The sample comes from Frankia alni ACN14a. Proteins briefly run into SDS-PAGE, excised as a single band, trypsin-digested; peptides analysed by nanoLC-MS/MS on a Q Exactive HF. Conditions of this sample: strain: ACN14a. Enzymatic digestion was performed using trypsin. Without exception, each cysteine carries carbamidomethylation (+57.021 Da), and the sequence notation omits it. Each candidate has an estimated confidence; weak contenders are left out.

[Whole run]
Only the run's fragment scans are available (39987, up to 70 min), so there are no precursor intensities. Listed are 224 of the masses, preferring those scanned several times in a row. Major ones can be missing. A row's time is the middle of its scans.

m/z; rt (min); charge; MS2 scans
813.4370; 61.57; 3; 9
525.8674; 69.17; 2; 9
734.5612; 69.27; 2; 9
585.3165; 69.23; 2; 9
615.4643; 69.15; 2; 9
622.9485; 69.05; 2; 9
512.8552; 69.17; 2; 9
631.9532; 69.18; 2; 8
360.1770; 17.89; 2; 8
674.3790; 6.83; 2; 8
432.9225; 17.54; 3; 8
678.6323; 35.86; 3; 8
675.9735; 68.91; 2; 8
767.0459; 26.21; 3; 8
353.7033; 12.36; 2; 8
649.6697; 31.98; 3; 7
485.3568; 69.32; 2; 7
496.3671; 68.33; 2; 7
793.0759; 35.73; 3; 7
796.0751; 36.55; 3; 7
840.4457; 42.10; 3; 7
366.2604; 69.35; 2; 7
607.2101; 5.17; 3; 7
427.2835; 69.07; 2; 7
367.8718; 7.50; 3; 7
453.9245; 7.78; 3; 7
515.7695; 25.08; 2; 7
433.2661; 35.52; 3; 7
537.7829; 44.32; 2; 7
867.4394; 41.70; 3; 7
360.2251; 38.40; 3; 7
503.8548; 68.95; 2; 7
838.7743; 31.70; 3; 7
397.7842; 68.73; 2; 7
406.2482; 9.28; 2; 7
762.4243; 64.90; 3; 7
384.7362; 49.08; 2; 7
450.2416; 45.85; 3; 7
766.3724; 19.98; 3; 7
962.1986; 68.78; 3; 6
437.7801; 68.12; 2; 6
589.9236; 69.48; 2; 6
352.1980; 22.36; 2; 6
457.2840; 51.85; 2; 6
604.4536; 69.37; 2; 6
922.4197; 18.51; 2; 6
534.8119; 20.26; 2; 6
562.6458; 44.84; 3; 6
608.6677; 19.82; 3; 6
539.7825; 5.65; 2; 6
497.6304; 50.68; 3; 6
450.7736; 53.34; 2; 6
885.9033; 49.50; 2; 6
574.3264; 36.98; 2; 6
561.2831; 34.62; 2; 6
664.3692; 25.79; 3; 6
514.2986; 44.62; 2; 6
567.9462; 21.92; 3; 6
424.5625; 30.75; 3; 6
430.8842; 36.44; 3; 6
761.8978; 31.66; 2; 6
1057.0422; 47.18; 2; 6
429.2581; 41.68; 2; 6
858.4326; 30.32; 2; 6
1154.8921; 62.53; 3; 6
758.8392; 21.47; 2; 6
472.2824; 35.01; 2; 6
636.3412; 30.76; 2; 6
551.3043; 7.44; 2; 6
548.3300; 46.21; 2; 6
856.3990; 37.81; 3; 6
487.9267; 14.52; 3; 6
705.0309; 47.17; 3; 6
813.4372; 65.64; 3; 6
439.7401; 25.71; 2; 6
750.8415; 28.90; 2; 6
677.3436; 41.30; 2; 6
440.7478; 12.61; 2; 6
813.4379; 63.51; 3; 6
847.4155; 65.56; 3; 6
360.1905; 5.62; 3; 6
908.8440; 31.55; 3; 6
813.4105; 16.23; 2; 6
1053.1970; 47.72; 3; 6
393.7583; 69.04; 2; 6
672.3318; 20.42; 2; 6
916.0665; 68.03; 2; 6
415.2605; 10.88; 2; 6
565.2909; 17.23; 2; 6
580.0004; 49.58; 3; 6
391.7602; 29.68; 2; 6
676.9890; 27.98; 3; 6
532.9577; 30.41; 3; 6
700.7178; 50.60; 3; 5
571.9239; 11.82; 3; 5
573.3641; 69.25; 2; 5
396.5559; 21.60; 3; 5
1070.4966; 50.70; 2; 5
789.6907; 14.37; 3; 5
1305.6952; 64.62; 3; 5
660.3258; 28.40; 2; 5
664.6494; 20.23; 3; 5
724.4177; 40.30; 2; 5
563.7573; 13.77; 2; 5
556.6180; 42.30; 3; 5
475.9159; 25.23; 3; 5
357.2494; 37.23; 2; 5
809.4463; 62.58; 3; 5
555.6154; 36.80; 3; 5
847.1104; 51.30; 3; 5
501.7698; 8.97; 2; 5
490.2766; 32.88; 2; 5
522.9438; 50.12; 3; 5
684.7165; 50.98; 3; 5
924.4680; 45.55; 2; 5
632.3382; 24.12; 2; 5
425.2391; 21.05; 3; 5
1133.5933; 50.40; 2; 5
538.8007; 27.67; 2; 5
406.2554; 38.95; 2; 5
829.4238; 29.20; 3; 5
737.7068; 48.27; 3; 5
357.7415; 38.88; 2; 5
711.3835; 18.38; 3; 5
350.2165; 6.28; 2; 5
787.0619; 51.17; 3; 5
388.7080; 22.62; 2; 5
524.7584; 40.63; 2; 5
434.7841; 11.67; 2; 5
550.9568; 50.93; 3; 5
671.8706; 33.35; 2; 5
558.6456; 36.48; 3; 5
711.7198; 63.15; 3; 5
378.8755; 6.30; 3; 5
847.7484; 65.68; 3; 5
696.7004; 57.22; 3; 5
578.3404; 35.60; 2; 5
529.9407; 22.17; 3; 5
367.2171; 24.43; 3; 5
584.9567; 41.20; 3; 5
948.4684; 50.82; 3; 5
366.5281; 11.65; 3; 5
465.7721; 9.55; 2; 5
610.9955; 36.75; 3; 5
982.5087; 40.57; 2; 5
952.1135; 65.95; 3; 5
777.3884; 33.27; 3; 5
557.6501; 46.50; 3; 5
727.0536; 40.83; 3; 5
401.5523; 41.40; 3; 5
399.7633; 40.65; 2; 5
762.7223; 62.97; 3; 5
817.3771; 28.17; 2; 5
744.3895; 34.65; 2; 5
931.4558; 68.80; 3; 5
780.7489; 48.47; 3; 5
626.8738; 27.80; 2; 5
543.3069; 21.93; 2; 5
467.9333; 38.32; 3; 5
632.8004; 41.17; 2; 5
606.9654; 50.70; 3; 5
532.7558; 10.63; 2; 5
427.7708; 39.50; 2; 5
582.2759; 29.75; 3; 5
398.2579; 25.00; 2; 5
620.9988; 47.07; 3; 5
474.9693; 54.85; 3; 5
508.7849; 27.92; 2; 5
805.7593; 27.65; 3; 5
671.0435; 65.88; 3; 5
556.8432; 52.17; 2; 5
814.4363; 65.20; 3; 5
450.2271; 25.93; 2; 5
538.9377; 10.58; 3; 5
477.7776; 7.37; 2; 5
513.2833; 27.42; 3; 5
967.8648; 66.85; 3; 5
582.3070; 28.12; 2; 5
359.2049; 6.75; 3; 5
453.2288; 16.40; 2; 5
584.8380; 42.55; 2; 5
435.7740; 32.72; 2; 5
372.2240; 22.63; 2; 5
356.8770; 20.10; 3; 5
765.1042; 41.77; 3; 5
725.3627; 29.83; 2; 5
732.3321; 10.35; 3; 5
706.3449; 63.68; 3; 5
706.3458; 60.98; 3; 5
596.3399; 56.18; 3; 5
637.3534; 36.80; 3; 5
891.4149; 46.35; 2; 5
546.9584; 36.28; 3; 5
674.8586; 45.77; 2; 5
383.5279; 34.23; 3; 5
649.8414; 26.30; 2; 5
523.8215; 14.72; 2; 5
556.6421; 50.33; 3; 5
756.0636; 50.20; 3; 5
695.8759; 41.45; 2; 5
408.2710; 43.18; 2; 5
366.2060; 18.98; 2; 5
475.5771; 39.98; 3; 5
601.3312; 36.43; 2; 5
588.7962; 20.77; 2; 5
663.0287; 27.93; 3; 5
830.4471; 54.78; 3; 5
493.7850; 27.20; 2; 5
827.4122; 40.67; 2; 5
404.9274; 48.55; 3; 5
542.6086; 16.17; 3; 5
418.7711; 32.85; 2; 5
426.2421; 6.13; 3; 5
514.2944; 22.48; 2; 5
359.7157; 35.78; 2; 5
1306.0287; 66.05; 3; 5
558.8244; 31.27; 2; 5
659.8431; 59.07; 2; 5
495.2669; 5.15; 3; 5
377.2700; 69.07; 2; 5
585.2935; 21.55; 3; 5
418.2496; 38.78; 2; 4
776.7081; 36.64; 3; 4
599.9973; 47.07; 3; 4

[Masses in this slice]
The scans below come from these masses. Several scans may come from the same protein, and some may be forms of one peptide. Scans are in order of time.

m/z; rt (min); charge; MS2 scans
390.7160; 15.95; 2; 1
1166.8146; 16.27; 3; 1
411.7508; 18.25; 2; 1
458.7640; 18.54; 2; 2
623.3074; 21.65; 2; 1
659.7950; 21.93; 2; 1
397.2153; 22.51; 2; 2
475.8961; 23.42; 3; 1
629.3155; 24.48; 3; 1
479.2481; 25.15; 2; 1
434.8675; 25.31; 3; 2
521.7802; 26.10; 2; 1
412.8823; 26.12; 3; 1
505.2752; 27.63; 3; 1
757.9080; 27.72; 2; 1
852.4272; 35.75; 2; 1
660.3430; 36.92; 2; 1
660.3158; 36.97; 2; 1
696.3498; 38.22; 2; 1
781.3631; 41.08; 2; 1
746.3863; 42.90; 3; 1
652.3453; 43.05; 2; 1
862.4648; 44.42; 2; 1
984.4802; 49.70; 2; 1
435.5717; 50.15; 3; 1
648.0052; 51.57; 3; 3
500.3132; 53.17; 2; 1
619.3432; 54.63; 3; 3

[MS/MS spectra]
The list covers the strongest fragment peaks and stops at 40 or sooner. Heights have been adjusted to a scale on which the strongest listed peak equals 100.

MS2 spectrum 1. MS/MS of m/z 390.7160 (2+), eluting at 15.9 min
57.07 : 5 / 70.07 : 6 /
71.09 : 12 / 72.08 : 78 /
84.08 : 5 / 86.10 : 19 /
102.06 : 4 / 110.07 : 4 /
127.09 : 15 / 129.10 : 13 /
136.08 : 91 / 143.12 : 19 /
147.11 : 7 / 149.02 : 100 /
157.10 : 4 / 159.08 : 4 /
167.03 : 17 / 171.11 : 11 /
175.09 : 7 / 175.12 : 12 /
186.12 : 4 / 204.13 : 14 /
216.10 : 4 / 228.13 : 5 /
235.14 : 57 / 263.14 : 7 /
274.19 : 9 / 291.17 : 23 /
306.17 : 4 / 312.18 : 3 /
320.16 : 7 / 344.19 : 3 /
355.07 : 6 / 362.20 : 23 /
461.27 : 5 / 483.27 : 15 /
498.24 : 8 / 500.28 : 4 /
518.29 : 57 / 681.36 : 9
Interpretation: VYGVASGK
Match confidence: very high, 99%
Source protein: Iron-sulfur cluster carrier protein (FRAAL6085, Q0RCW5)
Annotated peaks:
136.08  imm Y
72.08  imm V
235.14  a2
518.29  y6
291.17  y3
362.20  y4
143.12  internal VA-CO
204.13  y2
129.10  y1-H2O
171.11  internal VA
681.36  y7
263.14  b2
147.11  y1
320.16  b3
461.27  y5
228.13  internal GVA
84.08  imm K-NH3
186.12  y2-H2O
500.28  y6-H2O
157.10  internal GV
216.10  internal ASG
159.08  internal AS
344.19  y4-H2O

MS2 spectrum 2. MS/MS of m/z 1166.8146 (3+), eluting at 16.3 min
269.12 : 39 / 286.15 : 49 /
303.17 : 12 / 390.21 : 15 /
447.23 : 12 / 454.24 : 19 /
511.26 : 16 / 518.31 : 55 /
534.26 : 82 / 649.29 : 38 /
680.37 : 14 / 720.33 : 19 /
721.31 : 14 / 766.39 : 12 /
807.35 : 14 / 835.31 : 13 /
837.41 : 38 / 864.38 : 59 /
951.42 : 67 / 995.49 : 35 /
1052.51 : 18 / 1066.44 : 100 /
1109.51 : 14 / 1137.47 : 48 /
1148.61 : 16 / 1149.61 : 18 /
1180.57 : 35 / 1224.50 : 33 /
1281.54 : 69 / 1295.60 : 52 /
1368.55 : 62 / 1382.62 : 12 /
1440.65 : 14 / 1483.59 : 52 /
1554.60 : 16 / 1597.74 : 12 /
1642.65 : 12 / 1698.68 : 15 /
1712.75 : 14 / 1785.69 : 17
Interpretation: none found

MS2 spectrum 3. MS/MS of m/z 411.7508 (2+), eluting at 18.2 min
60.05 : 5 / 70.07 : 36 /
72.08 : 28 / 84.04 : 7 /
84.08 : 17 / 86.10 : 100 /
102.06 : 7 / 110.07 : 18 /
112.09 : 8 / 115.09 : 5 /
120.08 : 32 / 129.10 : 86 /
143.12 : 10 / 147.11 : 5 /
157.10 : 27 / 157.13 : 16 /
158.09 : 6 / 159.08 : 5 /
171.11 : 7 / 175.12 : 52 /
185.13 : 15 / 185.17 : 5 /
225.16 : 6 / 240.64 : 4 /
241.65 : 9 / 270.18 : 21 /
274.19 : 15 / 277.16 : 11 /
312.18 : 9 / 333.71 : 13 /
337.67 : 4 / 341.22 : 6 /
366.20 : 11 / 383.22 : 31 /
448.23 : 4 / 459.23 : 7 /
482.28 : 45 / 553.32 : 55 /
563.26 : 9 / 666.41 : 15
Interpretation: GVLAVAHR
Match confidence: very high, 99%
Source protein: DUF501 domain-containing protein (FRAAL6231, Q0RCH0)
Annotated peaks:
86.10  imm L/I
129.10  a2
553.32  y5
175.12  y1
482.28  y4
383.22  y3
72.08  imm V
157.10  b2
270.18  b3
110.07  imm H
157.13  internal LA-CO
185.13  internal LA
666.41  y6
333.71  y6²⁺
277.16  y5²⁺
143.12  internal AV-CO
241.65  y4²⁺
312.18  y2
112.09  imm R-NH3
171.11  internal AV
158.09  y1-NH3
341.22  b4

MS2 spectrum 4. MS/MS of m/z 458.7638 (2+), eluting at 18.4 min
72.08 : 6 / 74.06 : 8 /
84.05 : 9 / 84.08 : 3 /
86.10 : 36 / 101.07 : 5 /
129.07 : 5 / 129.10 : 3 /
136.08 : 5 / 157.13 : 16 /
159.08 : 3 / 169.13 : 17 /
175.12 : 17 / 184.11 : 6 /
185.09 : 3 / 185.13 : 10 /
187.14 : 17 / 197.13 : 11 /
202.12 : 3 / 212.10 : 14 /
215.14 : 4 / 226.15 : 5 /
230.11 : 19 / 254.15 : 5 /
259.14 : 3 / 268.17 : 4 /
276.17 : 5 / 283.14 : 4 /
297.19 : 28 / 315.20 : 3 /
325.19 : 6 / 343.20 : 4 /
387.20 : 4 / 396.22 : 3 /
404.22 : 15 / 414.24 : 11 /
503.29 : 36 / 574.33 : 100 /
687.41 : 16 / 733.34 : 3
Interpretation: AGTIAVQTR
Match confidence: very high, 99%
Source protein: Iron-sulfur cluster carrier protein (FRAAL6085, Q0RCW5)
Annotated peaks:
574.33  y5
86.10  imm L/I
503.29  y4
230.11  b3
175.12  y1
187.14  internal TI-CO
687.41  y6
157.13  internal IA-CO
404.22  y3
212.10  b3-H2O
197.13  internal TI-H2O
185.13  internal IA
84.05  imm Q-NH3
74.06  imm T
72.08  imm V
325.19  b4-H2O
101.07  a2
276.17  y2
129.07  b2
215.14  internal TI
387.20  y3-NH3
202.12  a3
396.22  b5-H2O
159.08  internal GT
259.14  y2-NH3

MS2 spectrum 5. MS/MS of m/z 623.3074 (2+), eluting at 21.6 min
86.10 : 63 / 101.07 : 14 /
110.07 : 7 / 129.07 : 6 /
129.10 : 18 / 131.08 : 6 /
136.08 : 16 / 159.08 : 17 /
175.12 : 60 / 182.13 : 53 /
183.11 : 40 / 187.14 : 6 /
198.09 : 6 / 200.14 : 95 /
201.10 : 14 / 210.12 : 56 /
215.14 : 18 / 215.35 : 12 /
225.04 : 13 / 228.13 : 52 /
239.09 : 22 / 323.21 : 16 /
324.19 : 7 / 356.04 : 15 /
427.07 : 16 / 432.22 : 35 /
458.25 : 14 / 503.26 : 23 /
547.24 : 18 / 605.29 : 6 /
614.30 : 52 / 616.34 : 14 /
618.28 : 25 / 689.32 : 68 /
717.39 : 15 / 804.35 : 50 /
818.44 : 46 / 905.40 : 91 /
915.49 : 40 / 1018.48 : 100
Interpretation: QVITDAADQER
Match confidence: very high, 99%
Source protein: Uncharacterized protein (FRAAL0547, Q0RT79)
Annotated peaks:
1018.48  y9
200.14  a2
905.40  y8
689.32  y6
86.10  imm L/I
175.12  y1
210.12  b2-H2O
228.13  b2
614.30  precursor-H2O²⁺
804.35  y7
432.22  y3
618.28  y5
547.24  y4
215.14  internal IT
323.21  b3-H2O
101.07  a1
324.19  b3-NH3
187.14  internal IT-CO
Probable co-eluting peptide: ASGNPTTLGEAAR/2 at m/z 622.81, with b2 159.08, y5 503.26, y6 616.34, y7 717.39, y8 818.44, y9 915.49

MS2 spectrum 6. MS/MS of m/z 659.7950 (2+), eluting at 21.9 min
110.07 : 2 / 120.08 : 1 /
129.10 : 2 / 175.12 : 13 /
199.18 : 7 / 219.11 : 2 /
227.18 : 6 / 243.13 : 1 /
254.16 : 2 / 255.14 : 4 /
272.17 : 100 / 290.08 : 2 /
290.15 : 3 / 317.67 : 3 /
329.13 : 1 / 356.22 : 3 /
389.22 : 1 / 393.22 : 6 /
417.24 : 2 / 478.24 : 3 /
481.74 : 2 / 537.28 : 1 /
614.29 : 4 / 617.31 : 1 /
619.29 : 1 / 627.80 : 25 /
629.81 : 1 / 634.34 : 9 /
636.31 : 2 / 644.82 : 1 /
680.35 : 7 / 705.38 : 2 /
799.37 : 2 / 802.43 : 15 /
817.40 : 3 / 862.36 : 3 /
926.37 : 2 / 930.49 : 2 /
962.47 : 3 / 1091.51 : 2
Interpretation: M[+15.9949]TDRYGADFAR
Match confidence: high, 90%
Source protein: Oxidoreductase (FRAAL3017, Q0RLE3)
Annotated peaks:
627.80  precursor-CH4SO²⁺
175.12  y1
393.22  y3
478.24  y8²⁺
862.36  b8-CH4SO
290.15  y5²⁺
799.37  y7
926.37  b8
636.31  y6
619.29  y6-NH3
120.08  imm F
Probable co-eluting peptide: LLECPAPPHQR/2 at m/z 659.34, with b2 227.18, b3 356.22, y5 634.34, y6 705.38, y7 802.43, y8 962.47, y9 1091.51

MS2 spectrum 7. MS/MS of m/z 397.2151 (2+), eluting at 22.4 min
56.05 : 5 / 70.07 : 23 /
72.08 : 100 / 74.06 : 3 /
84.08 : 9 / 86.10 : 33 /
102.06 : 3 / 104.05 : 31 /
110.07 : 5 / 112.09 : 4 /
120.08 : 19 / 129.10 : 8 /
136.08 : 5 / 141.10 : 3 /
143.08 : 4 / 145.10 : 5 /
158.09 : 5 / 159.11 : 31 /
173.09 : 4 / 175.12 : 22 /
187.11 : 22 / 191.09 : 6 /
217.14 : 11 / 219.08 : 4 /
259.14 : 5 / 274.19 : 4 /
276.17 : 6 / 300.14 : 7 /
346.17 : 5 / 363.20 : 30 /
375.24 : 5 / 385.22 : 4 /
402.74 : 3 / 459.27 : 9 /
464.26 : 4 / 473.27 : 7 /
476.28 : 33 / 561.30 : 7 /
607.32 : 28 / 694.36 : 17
Interpretation: VSMISTR
Match confidence: very high, 99%
Source protein: Oxidoreductase (FRAAL3017, Q0RLE3)
Annotated peaks:
72.08  imm V
476.28  y4
86.10  imm L/I
104.05  imm M
159.11  a2
363.20  y3
607.32  y5
187.11  b2
175.12  y1
694.36  y6
300.14  b3-H2O
191.09  internal SM-CO
276.17  y2
346.17  y3-NH3
259.14  y2-NH3
158.09  y1-NH3
219.08  internal SM
112.09  imm R-NH3
74.06  imm T

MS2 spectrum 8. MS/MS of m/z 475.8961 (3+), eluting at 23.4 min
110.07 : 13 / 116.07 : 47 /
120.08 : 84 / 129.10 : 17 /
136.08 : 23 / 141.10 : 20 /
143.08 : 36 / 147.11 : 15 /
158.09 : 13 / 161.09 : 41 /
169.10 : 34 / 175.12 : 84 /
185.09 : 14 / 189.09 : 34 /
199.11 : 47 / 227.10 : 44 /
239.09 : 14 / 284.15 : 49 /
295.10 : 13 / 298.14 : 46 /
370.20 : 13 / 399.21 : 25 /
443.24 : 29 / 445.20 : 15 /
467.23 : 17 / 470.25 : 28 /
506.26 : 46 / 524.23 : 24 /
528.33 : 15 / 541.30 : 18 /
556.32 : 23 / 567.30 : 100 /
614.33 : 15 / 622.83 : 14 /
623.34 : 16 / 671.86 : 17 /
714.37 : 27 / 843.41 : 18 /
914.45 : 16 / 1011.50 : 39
Interpretation: STPEPAEFPASHR
Match confidence: very high, 99%
Source protein: Oxidoreductase (FRAAL3017, Q0RLE3)
Annotated peaks:
567.30  y5
120.08  imm F
175.12  y1
284.15  y5²⁺
199.11  internal TP
298.14  internal EPA
506.26  y9²⁺
227.10  internal PE
161.09  a2
1011.50  y9
169.10  internal PA
189.09  b2
470.25  y4
714.37  y6
399.21  y3
524.23  internal PEPAE
141.10  internal PA-CO
843.41  y7
914.45  y8
158.09  y1-NH3
110.07  imm H

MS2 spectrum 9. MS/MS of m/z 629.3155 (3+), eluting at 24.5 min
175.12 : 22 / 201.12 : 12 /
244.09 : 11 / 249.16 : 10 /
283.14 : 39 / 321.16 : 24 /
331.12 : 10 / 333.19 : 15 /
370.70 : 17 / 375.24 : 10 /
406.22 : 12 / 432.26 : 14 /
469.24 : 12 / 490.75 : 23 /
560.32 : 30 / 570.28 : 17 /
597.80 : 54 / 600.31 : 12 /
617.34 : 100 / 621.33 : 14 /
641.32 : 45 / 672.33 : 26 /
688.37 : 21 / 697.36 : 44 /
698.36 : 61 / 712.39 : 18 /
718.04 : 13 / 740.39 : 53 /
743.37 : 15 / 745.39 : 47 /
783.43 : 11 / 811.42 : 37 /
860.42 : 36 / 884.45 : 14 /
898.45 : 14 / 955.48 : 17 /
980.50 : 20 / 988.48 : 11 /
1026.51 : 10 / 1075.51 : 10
Interpretation: RGPCVAVASGADGAGGAVASR
Match confidence: very high, 99%
Source protein: DUF501 domain-containing protein (FRAAL6231, Q0RCH0)
Annotated peaks:
617.34  y7
740.39  b7
745.39  y9
641.32  b6
811.42  b8
860.42  y10
560.32  y6
321.16  b6²⁺
175.12  y1
688.37  y8
712.39  a7
570.28  b5
955.48  b10
370.70  b7²⁺
333.19  y3
898.45  b9
432.26  y4
406.22  b8²⁺
600.31  y7-NH3
469.24  b10-H2O²⁺
244.09  internal GAD
783.43  a8
988.48  y12
1026.51  b11
1075.51  y13
331.12  internal SGAD

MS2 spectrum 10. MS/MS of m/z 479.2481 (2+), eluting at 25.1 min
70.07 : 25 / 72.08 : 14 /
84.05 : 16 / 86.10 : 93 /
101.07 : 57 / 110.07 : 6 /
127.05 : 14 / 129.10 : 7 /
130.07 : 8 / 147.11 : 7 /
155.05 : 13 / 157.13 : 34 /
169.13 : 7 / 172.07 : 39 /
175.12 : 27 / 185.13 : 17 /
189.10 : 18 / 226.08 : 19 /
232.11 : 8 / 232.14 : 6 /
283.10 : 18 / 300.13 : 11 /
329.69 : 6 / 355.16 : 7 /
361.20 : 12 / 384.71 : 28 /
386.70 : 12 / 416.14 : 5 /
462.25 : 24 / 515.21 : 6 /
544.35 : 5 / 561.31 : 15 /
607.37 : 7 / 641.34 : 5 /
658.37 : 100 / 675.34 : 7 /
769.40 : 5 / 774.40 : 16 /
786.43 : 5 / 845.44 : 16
Interpretation: GNQPVTWR
Match confidence: very high, 99%
Source protein: Iron-sulfur cluster carrier protein (FRAAL6085, Q0RCW5)
Annotated peaks:
658.37  y5
101.07  imm Q
172.07  b2
384.71  y6-H2O²⁺
175.12  y1
70.07  imm P
462.25  y3
283.10  b3-NH3
84.05  imm Q-NH3
561.31  y4
72.08  imm V
155.05  b2-NH3
361.20  y2
300.13  b3
329.69  y5²⁺
769.40  y6-NH3
641.34  y5-NH3
786.43  y6

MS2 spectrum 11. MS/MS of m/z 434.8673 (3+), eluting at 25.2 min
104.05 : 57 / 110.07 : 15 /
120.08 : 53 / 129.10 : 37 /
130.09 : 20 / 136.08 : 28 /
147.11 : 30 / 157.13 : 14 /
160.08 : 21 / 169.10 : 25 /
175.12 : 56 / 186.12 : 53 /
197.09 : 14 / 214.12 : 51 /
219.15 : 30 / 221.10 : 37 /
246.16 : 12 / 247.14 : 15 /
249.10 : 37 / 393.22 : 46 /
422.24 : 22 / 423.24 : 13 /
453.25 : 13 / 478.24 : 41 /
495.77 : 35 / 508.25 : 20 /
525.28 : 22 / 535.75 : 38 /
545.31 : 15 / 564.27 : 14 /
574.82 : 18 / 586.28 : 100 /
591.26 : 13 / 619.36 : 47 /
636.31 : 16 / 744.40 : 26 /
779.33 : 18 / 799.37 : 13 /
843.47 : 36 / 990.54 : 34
Against scan 6, the neutral mass is about 16.00 Da lighter. Shared peaks include that scan's y1, y3, y6, y7 and y8²⁺.
Interpretation: MTDRYGADFAR
Match confidence: very high, 99%
Source protein: Oxidoreductase (FRAAL3017, Q0RLE3)
Annotated peaks:
586.28  y10²⁺
104.05  imm M
175.12  y1
120.08  imm F
393.22  y3
478.24  y8²⁺
535.75  y9²⁺
136.08  imm Y
508.25  y4
636.31  y6
799.37  y7
246.16  y2

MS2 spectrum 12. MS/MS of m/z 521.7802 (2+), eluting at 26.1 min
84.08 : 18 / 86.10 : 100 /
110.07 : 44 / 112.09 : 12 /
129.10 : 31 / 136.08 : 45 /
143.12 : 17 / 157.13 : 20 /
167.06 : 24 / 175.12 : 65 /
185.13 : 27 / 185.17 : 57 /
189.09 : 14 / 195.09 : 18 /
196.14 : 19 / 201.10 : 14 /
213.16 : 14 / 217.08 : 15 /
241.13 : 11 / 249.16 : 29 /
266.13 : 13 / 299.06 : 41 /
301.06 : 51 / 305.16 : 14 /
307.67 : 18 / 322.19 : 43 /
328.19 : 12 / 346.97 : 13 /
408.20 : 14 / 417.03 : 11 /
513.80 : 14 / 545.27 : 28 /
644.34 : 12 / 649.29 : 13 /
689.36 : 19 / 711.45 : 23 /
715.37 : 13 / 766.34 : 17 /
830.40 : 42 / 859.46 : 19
Interpretation: LVDAVTGPDR
Match confidence: very high, 99%
Source protein: Cell division protein (ftsI, Q0RNP7)
Annotated peaks:
86.10  imm L/I
175.12  y1
185.17  a2
830.40  y8
545.27  y5
213.16  b2
715.37  y7
112.09  imm R-NH3
328.19  b3
644.34  y6

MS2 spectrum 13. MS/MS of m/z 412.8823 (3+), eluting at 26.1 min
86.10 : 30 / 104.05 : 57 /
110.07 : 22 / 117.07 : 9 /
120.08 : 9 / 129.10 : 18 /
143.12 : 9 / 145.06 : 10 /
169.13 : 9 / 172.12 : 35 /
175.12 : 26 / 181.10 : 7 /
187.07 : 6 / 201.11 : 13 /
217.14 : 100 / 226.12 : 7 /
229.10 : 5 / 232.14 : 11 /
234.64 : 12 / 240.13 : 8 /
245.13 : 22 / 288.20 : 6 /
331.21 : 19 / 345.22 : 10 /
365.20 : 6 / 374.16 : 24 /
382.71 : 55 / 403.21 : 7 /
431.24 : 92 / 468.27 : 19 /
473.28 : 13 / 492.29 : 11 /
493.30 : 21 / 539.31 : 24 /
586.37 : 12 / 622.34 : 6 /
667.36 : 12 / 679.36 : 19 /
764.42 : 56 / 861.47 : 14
Interpretation: MIMPPQAHGVR
Match confidence: very high, 99%
Source protein: Iron-sulfur cluster carrier protein (FRAAL6085, Q0RCW5)
Annotated peaks:
217.14  a2
431.24  y8²⁺
104.05  imm M
764.42  y7
382.71  y7²⁺
86.10  imm L/I
175.12  y1
539.31  y5
245.13  b2
110.07  imm H
331.21  y3
468.27  y4
861.47  y8
201.11  internal MP-CO
667.36  y6
234.64  y4²⁺
226.12  internal PQ
365.20  internal AHGV
229.10  internal MP

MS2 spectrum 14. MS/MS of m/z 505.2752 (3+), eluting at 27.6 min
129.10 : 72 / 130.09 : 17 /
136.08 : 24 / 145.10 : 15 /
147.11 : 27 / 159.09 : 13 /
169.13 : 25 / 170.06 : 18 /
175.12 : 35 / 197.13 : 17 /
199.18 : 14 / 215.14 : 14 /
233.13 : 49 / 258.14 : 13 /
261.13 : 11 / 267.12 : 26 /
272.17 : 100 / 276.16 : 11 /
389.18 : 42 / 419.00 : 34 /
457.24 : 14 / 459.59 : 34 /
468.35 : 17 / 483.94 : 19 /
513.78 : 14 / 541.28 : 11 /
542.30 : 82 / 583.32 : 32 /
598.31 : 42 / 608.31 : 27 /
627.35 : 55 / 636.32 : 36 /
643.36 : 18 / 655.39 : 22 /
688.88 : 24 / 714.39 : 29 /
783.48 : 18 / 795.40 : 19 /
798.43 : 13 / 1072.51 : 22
Interpretation: M[+15.9949]LGIERPPTQVEK
Match confidence: high, 90%
Source protein: Iron-sulfur cluster carrier protein (FRAAL6085, Q0RCW5)
Annotated peaks:
129.10  y1-H2O
627.35  y11²⁺
233.13  a2
147.11  y1
483.94  precursor-CH4SO³⁺
130.09  y1-NH3
197.13  b2-CH4SO
798.43  y7
258.14  y2-H2O
276.16  y2
261.13  b2
Probable co-eluting peptide: LLKLPAAQR/2 at m/z 505.33, with y1 175.12, b4 468.35, y5 542.30, y6 655.39, y7 783.48

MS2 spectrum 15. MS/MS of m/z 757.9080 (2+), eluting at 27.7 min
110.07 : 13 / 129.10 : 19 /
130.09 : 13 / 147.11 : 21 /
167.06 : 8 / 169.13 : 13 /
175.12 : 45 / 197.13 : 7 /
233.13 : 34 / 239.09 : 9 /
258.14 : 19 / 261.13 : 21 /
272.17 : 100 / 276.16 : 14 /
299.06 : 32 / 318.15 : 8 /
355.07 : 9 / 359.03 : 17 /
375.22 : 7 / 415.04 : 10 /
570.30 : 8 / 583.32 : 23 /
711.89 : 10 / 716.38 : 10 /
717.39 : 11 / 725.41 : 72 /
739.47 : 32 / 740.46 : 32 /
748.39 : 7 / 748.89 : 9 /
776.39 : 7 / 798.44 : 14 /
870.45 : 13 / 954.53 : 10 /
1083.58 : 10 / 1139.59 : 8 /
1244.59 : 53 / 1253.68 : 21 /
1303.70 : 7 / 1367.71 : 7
Interpretation: M[+15.9949]LGIERPPTQVEK as its M+1 isotope
Match confidence: very high, 99%
Source protein: Iron-sulfur cluster carrier protein (FRAAL6085, Q0RCW5)
Annotated peaks:
725.41  precursor-CH4SO²⁺
233.13  a2
1253.68  y11
147.11  y1
261.13  b2
129.10  y1-H2O
258.14  y2-H2O
798.44  y7
276.16  y2
130.09  y1-NH3
717.39  b6+i
954.53  y8
716.38  b6
1083.58  y9
748.89  precursor-NH3²⁺
318.15  b3
570.30  b10²⁺
1139.59  b10
1367.71  b12
375.22  y3
1303.70  b12-CH4SO
748.39  precursor-H2O²⁺
197.13  b2-CH4SO

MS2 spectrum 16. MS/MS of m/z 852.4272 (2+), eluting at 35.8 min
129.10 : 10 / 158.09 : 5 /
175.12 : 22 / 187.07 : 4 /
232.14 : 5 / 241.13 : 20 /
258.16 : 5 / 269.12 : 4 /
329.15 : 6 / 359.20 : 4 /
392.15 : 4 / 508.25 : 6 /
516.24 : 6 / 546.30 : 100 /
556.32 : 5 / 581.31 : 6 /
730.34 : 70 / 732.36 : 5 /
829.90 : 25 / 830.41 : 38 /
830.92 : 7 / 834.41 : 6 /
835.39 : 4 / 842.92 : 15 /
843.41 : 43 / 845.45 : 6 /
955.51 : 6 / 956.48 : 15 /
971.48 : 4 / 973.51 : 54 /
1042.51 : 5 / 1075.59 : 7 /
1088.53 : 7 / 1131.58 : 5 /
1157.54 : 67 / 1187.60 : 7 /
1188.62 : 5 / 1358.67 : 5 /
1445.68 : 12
Interpretation: TREEVDQLADSLNGR as its M+1 isotope
Match confidence: high, 90%
Source protein: RNA helicase (deaD, Q0RTL3)
Annotated peaks:
546.30  y5
730.34  b6
1157.54  b10
973.51  y9
843.41  precursor-NH3²⁺
175.12  y1
241.13  b2-NH3
842.92  precursor-H2O²⁺
956.48  y9-NH3
1445.68  y13
1088.53  y10
1187.60  y11
329.15  y3-NH3
845.45  y8
516.24  b4
955.51  y9-H2O
1042.51  b9
232.14  y2
732.36  y7
258.16  b2
158.09  y1-NH3
971.48  b8
187.07  internal AD
359.20  a3

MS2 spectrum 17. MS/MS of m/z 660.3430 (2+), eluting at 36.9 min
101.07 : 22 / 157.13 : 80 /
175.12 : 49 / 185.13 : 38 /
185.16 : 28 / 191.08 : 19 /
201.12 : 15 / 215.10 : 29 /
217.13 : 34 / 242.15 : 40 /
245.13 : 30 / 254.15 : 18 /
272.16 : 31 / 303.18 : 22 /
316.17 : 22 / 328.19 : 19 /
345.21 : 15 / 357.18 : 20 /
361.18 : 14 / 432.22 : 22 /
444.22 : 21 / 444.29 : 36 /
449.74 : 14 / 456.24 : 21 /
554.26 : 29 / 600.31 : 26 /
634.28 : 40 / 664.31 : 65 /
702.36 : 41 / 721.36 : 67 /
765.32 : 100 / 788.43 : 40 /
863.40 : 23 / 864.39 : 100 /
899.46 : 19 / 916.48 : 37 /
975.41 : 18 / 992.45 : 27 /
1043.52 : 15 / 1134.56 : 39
Interpretation: AISMQQTDGLVR as its M+1 isotope
Match confidence: high, 90%
Source protein: ATP synthase subunit beta (atpD, Q0RDB4)
Annotated peaks:
157.13  a2
175.12  y1
788.43  y7
1134.56  y10
185.13  b2
916.48  y8
444.29  y4
272.16  b3
101.07  imm Q
899.46  y8-NH3
254.15  b3-H2O
449.74  y8-H2O²⁺
Probable co-eluting peptide: VDLQVMSDEQR/2 at m/z 660.32, with b2 215.10, y2 303.18, b3 328.19, y3 432.22, b4 456.24, y5 634.28, y6 765.32, y7 864.39, y8 992.45

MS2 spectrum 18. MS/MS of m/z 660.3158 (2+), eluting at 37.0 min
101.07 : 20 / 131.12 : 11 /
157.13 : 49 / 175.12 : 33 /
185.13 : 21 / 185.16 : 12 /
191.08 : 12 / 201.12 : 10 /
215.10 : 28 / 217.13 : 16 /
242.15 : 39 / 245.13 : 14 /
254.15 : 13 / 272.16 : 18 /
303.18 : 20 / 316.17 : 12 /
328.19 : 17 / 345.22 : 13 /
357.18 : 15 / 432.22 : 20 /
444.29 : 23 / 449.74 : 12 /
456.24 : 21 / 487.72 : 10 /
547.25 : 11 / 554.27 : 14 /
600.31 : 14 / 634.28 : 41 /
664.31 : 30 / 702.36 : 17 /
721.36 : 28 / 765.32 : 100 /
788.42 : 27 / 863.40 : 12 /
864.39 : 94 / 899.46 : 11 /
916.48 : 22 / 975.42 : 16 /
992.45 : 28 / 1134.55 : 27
Interpretation: VDLQVMSDEQR
Match confidence: very high, 99%
Source protein: Iron-sulfur cluster carrier protein (FRAAL6085, Q0RCW5)
Annotated peaks:
765.32  y6
864.39  y7
634.28  y5
242.15  internal LQ
175.12  y1
215.10  b2
992.45  y8
456.24  b4
303.18  y2
432.22  y3
101.07  imm Q
328.19  b3
975.42  y8-NH3
357.18  internal DLQ
547.25  y4
487.72  y8-H2O²⁺
Probable co-eluting peptide: AISMQQTDGLVR/2 at m/z 659.84, with b2 185.13, b3 272.16, y4 444.29, y7 788.42, y8 916.48, y10 1134.55

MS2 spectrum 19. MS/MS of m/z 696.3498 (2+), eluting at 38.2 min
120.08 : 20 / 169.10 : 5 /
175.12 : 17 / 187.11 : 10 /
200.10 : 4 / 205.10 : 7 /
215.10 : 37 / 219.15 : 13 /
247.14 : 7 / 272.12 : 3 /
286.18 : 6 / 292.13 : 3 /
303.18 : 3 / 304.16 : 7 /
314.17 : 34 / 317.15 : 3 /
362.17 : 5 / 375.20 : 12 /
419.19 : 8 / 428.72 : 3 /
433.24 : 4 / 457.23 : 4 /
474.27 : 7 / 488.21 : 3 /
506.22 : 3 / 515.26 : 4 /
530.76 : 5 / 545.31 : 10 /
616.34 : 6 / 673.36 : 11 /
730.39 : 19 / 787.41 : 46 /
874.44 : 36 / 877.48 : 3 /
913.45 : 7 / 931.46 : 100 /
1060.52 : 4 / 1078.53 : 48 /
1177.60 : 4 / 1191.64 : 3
Interpretation: VDVFGSGGGAAVAER
Match confidence: very high, 99%
Source protein: Iron-sulfur cluster carrier protein (FRAAL6085, Q0RCW5)
Annotated peaks:
931.46  y11
1078.53  y12
787.41  y9
215.10  b2
874.44  y10
314.17  b3
120.08  imm F
730.39  y8
175.12  y1
219.15  internal VF-CO
375.20  y3
673.36  y7
545.31  y5
187.11  a2
419.19  internal DVFG
913.45  y11-H2O
304.16  y2
247.14  internal VF
205.10  internal FG
474.27  y4
286.18  a3
616.34  y6
530.76  y12-H2O²⁺
362.17  internal DVF
200.10  internal GAA
457.23  y11-H2O²⁺
1177.60  y13
1060.52  y12-H2O
428.72  y10-H2O²⁺
292.13  internal FGS

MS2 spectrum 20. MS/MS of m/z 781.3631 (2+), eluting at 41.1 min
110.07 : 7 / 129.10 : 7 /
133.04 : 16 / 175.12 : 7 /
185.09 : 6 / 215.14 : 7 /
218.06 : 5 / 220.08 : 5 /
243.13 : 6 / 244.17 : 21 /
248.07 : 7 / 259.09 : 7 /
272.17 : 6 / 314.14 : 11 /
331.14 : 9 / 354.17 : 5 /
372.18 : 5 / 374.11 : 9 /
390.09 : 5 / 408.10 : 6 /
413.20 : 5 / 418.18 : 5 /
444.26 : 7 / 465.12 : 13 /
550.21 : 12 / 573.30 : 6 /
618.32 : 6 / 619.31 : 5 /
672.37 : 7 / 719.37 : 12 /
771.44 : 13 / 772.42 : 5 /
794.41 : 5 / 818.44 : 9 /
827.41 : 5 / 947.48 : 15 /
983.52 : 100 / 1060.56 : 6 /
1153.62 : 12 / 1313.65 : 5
Interpretation: CSCGLPDVVETAPR as its M+1 isotope
Match confidence: very high, 99%
Source protein: DUF501 domain-containing protein (FRAAL6231, Q0RCH0)
Annotated peaks:
983.52  y9
133.04  a1
465.12  b4
771.44  y7
1153.62  y11
331.14  internal CGL
444.26  y4
248.07  b2
672.37  y6
175.12  y1
573.30  y5
272.17  y2
408.10  b3
1313.65  y12
220.08  a2
418.18  internal SCGL
218.06  internal CG
390.09  b3-H2O

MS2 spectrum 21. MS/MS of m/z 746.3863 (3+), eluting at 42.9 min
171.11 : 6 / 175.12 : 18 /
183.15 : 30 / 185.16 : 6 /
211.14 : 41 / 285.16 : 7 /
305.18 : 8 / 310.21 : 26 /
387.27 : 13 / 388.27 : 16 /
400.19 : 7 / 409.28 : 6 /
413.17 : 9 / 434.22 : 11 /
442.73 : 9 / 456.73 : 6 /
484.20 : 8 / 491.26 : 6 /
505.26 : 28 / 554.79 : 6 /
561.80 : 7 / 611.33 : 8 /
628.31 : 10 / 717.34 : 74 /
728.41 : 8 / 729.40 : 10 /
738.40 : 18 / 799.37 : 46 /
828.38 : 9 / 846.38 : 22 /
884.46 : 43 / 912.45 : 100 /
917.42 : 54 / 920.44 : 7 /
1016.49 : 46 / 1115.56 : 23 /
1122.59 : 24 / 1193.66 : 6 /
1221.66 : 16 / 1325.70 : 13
Interpretation: LREGGDNGLPLVVAEPDAEASK
Match confidence: very high, 99%
Source protein: Iron-sulfur cluster carrier protein (FRAAL6085, Q0RCW5)
Annotated peaks:
912.45  b9
717.34  y7
917.42  y9
1016.49  y10
799.37  b8
884.46  a9
211.14  internal LP
183.15  internal LP-CO
505.26  y5
310.21  internal PLV
1122.59  b11
1115.56  y11
846.38  y8
1221.66  b12
1325.70  y13
434.22  y4
628.31  b6
828.38  y8-H2O
413.17  internal AEPD
305.18  y3
611.33  b12²⁺
484.20  internal PDAEA
400.19  b8²⁺
285.16  internal NGL
561.80  b11²⁺
171.11  internal GL
409.28  internal PLVV
456.73  b9²⁺
1193.66  a12

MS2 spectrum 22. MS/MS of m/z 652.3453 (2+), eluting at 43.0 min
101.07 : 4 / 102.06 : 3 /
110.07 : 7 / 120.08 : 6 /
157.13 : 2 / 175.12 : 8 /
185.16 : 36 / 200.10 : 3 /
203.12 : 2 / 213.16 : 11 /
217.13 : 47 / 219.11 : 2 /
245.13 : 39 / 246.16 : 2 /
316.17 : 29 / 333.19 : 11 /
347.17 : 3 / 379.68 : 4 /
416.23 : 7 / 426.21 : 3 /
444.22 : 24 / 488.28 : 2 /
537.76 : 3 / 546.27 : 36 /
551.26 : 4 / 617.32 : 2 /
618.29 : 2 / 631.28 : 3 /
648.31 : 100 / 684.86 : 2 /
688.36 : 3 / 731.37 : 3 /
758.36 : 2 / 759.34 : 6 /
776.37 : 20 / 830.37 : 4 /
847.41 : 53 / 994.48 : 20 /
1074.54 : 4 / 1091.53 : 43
Interpretation: VIPFAQPGSMTR
Match confidence: very high, 99%
Source protein: Iron-sulfur cluster carrier protein (FRAAL6085, Q0RCW5)
Annotated peaks:
648.31  y6
847.41  y8
217.13  internal PF-CO
1091.53  y10
245.13  internal PF
185.16  a2
546.27  y10²⁺
316.17  internal PFA
444.22  internal PFAQ
776.37  y7
994.48  y9
213.16  b2
175.12  y1
120.08  imm F
759.34  y7-NH3
551.26  y5
379.68  y7-H2O²⁺
101.07  imm Q
631.28  y6-NH3
347.17  internal FAQ
537.76  y10-NH3²⁺
200.10  internal AQ
219.11  internal FA
758.36  y7-H2O

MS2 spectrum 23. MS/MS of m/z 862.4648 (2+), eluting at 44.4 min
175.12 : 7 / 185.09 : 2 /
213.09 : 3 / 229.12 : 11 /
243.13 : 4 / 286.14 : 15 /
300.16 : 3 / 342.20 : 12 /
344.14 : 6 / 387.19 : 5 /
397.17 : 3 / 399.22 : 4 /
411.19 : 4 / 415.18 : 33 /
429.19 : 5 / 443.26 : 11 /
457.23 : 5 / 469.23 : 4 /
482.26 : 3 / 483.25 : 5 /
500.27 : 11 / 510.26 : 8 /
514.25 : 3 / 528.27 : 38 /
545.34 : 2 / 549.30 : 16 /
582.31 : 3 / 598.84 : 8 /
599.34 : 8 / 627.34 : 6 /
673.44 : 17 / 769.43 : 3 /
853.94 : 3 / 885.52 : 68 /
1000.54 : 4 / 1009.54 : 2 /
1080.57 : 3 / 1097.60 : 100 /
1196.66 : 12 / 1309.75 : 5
Interpretation: ADVELVPDPDKSVLAR
Match confidence: very high, 99%
Source protein: Oxidoreductase (FRAAL3017, Q0RLE3)
Annotated peaks:
1097.60  y10
885.52  y8
528.27  b5
415.18  b4
673.44  y6
549.30  y10²⁺
286.14  b3
1196.66  y11
342.20  internal VEL
500.27  a5
229.12  internal VE
443.26  y8²⁺
599.34  a6
598.84  y11²⁺
510.26  b5-H2O
175.12  y1
344.14  internal DVE
627.34  b6
457.23  internal DVEL
1309.75  y12
387.19  a4
1000.54  y9
243.13  internal EL
213.09  internal PD
1080.57  y10-NH3
397.17  b4-H2O
769.43  y14²⁺
185.09  internal PD-CO
545.34  y5

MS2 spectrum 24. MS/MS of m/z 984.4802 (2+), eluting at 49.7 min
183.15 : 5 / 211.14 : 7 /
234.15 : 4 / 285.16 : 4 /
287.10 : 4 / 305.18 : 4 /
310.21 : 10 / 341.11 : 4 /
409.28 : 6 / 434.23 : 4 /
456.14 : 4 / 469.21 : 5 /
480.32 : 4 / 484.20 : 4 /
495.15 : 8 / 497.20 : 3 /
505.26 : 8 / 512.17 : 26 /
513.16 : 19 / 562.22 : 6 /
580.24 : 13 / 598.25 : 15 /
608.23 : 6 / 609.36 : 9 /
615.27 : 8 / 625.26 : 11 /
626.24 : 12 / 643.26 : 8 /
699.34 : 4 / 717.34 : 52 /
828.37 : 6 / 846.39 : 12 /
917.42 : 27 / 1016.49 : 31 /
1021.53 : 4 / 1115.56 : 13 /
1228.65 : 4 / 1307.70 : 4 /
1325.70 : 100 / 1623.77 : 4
Relative to scan 21, the neutral mass is about 269.19 Da lighter. Shared peaks include that scan's y4, y5, y7, y8, y9, y10, y11 and y13. Moved by the same mass: that scan's b9 to 643.26 (b7 here).
Interpretation: EGGDNGLPLVVAEPDAEASK
Match confidence: very high, 99%
Source protein: Iron-sulfur cluster carrier protein (FRAAL6085, Q0RCW5)
Annotated peaks:
1325.70  y13
717.34  y7
1016.49  y10
917.42  y9
512.17  b6-H2O
513.16  b6-NH3
1115.56  y11
846.39  y8
626.24  b7-NH3
625.26  b7-H2O
310.21  internal PLV
609.36  internal PLVVAE
615.27  a7
505.26  y5
643.26  b7
211.14  internal LP
409.28  internal PLVV
828.37  y8-H2O
183.15  internal LP-CO
341.11  b4-H2O
480.32  internal PLVVA
484.20  internal PDAEA
1228.65  y12
285.16  internal NGL
456.14  b5-NH3
305.18  y3
1307.70  y13-H2O
699.34  y7-H2O
234.15  y2
434.23  y4
287.10  internal GDN

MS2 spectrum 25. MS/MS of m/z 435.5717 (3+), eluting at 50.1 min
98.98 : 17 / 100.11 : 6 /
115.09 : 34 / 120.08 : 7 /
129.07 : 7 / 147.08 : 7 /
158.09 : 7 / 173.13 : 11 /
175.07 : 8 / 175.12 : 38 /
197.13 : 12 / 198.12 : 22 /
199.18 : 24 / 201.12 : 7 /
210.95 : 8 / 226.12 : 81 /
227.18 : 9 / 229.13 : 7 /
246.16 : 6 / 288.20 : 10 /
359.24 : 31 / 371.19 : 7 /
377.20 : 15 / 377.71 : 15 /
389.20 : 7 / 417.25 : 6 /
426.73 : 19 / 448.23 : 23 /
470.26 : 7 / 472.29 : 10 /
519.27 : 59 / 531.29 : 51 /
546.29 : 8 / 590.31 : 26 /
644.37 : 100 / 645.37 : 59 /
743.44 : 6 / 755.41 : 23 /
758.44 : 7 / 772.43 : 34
Interpretation: SSITVNLAAAMAR
Match confidence: very high, 99%
Source protein: Iron-sulfur cluster carrier protein (FRAAL6085, Q0RCW5)
Annotated peaks:
519.27  y5
175.12  y1
590.31  y6
448.23  y4
377.20  y3
175.07  b2
158.09  y1-NH3
470.26  b5-H2O
371.19  b4-H2O
147.08  a2
389.20  b4
229.13  y2-NH3
246.16  y2

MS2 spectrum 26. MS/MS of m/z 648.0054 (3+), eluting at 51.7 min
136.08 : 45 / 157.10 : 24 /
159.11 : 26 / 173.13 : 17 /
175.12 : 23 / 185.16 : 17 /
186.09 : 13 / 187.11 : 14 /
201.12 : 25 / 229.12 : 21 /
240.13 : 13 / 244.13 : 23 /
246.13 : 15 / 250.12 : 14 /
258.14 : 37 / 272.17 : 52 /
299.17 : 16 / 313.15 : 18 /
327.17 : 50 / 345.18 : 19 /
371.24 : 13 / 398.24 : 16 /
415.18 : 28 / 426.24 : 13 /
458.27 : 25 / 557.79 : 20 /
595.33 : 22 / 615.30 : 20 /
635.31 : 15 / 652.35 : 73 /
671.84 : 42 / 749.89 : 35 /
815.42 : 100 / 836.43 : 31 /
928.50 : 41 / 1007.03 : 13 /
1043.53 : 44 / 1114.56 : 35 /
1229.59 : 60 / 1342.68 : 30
Interpretation: SGLSVGVLDADIYGHSVPR
Match confidence: very high, 99%
Source protein: Iron-sulfur cluster carrier protein (FRAAL6085, Q0RCW5)
Annotated peaks:
815.42  y7
652.35  y6
1229.59  y11
272.17  y2
327.17  b4-H2O
136.08  imm Y
1043.53  y9
671.84  y12²⁺
928.50  y8
258.14  b3
1114.56  y10
749.89  y14²⁺
1342.68  y12
415.18  internal LDAD
159.11  internal SV-CO
201.12  internal LS
458.27  y4
157.10  internal VG
244.13  internal SVG
175.12  y1
595.33  y5
229.12  internal LD
557.79  y10²⁺
615.30  y11²⁺
345.18  b4
173.13  internal LS-CO
187.11  internal SV
240.13  b3-H2O
426.24  b5-H2O
371.24  y3

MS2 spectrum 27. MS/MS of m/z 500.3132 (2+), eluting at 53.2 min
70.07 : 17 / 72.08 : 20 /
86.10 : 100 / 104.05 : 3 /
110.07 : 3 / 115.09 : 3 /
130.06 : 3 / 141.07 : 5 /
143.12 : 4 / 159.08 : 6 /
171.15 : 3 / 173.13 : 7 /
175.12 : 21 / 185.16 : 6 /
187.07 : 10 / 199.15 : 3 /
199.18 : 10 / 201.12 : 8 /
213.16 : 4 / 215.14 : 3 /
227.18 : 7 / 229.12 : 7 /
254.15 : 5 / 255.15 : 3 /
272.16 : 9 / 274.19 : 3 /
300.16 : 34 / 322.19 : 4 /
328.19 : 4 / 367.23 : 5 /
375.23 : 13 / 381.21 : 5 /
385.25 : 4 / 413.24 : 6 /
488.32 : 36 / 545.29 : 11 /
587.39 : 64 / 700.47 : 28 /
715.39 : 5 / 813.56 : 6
Interpretation: ADLLVLTVR
Match confidence: very high, 99%
Source protein: CobQ/CobB/MinD/ParA nucleotide binding domain-containing protein (FRAAL5218, Q0RF96)
Annotated peaks:
86.10  imm L/I
587.39  y5
488.32  y4
300.16  b3
700.47  y6
175.12  y1
72.08  imm V
375.23  y3
187.07  b2
199.18  internal LL-CO
272.16  a3
201.12  internal TV
227.18  internal LL
229.12  internal DL
173.13  internal TV-CO
413.24  b4
813.56  y7
185.16  internal LV-CO
159.08  a2
385.25  a4
213.16  internal LV
215.14  internal LT
274.19  y2

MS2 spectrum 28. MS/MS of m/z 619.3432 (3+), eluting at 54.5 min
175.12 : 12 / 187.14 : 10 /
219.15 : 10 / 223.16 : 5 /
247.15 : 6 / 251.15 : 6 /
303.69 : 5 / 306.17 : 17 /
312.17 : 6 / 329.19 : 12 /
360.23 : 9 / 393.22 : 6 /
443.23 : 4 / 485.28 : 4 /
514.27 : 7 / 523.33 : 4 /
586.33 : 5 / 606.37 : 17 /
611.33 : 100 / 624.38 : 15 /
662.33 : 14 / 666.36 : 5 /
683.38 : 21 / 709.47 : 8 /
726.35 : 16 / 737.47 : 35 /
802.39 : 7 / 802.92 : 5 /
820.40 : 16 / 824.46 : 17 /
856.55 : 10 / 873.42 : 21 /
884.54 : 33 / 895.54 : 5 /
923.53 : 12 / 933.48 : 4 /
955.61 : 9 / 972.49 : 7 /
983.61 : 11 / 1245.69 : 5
Interpretation: RVPVATLFVFDPANPGR
Match confidence: very high, 99%
Source protein: Oxidoreductase (FRAAL3017, Q0RLE3)
Annotated peaks:
611.33  y6
737.47  b7
884.54  b8
873.42  y8
306.17  y6²⁺
606.37  b6-H2O
726.35  y7
624.38  b6
329.19  y3
175.12  y1
983.61  b9
856.55  a8
219.15  internal FV-CO
360.23  b7-H2O²⁺
955.61  a9
709.47  a7
972.49  y9
514.27  y5
247.15  internal FV
312.17  y3-NH3
1245.69  b11
303.69  b6-H2O²⁺
523.33  b5

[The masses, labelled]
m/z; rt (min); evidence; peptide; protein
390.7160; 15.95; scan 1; VYGVASGK; Iron-sulfur cluster carrier protein (Q0RCW5)
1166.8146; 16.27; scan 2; unknown; -
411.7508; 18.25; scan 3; GVLAVAHR; DUF501 domain-containing protein (Q0RCH0)
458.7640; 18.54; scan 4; AGTIAVQTR; Iron-sulfur cluster carrier protein (Q0RCW5)
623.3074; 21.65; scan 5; QVITDAADQER; Uncharacterized protein (Q0RT79)
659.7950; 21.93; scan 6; M[+15.9949]TDRYGADFAR; Oxidoreductase (Q0RLE3)
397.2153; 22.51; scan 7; VSMISTR; Oxidoreductase (Q0RLE3)
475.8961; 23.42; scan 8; STPEPAEFPASHR; Oxidoreductase (Q0RLE3)
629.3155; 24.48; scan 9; RGPCVAVASGADGAGGAVASR; DUF501 domain-containing protein (Q0RCH0)
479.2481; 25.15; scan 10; GNQPVTWR; Iron-sulfur cluster carrier protein (Q0RCW5)
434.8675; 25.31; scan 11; MTDRYGADFAR; Oxidoreductase (Q0RLE3)
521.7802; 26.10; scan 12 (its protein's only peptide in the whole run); LVDAVTGPDR; ftsI (rests on one peptide)
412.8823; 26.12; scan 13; MIMPPQAHGVR; Iron-sulfur cluster carrier protein (Q0RCW5)
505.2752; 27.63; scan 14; M[+15.9949]LGIERPPTQVEK; Iron-sulfur cluster carrier protein (Q0RCW5)
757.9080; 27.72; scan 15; M[+15.9949]LGIERPPTQVEK as its M+1 isotope; Iron-sulfur cluster carrier protein (Q0RCW5)
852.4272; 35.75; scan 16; TREEVDQLADSLNGR as its M+1 isotope; deaD
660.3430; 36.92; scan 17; AISMQQTDGLVR as its M+1 isotope; atpD
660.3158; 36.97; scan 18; VDLQVMSDEQR; Iron-sulfur cluster carrier protein (Q0RCW5)
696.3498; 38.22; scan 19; VDVFGSGGGAAVAER; Iron-sulfur cluster carrier protein (Q0RCW5)
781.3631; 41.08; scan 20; CSCGLPDVVETAPR as its M+1 isotope; DUF501 domain-containing protein (Q0RCH0)
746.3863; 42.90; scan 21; LREGGDNGLPLVVAEPDAEASK; Iron-sulfur cluster carrier protein (Q0RCW5)
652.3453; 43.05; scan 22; VIPFAQPGSMTR; Iron-sulfur cluster carrier protein (Q0RCW5)
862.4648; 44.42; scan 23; ADVELVPDPDKSVLAR; Oxidoreductase (Q0RLE3)
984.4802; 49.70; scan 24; EGGDNGLPLVVAEPDAEASK; Iron-sulfur cluster carrier protein (Q0RCW5)
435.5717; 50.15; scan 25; SSITVNLAAAMAR; Iron-sulfur cluster carrier protein (Q0RCW5)
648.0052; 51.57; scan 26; SGLSVGVLDADIYGHSVPR; Iron-sulfur cluster carrier protein (Q0RCW5)
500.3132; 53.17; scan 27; ADLLVLTVR; CobQ/CobB/MinD/ParA nucleotide binding domain-containing protein (Q0RF96)
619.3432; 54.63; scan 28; RVPVATLFVFDPANPGR; Oxidoreductase (Q0RLE3)

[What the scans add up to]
- Scans 1, 4, 10, 13, 14, 15, 18, 19, 21, 22, 24, 25 and 26: 12 peptides of Iron-sulfur cluster carrier protein (FRAAL6085, Q0RCW5). These scans cover residues 80-90, 105-124, 130-185, 195-202, 266-274, 296-310 and 331-352 of its 380 residues.
- Scans 3, 9 and 20: 3 peptides of DUF501 domain-containing protein (FRAAL6231, Q0RCH0). These scans cover residues 43-64 and 176-196 of its 214 residues.
- Scans 6, 7, 8, 11, 23 and 28: 5 peptides of Oxidoreductase (FRAAL3017, Q0RLE3). These scans cover residues 2-14, 50-56, 64-80 and 86-112 of its 134 residues.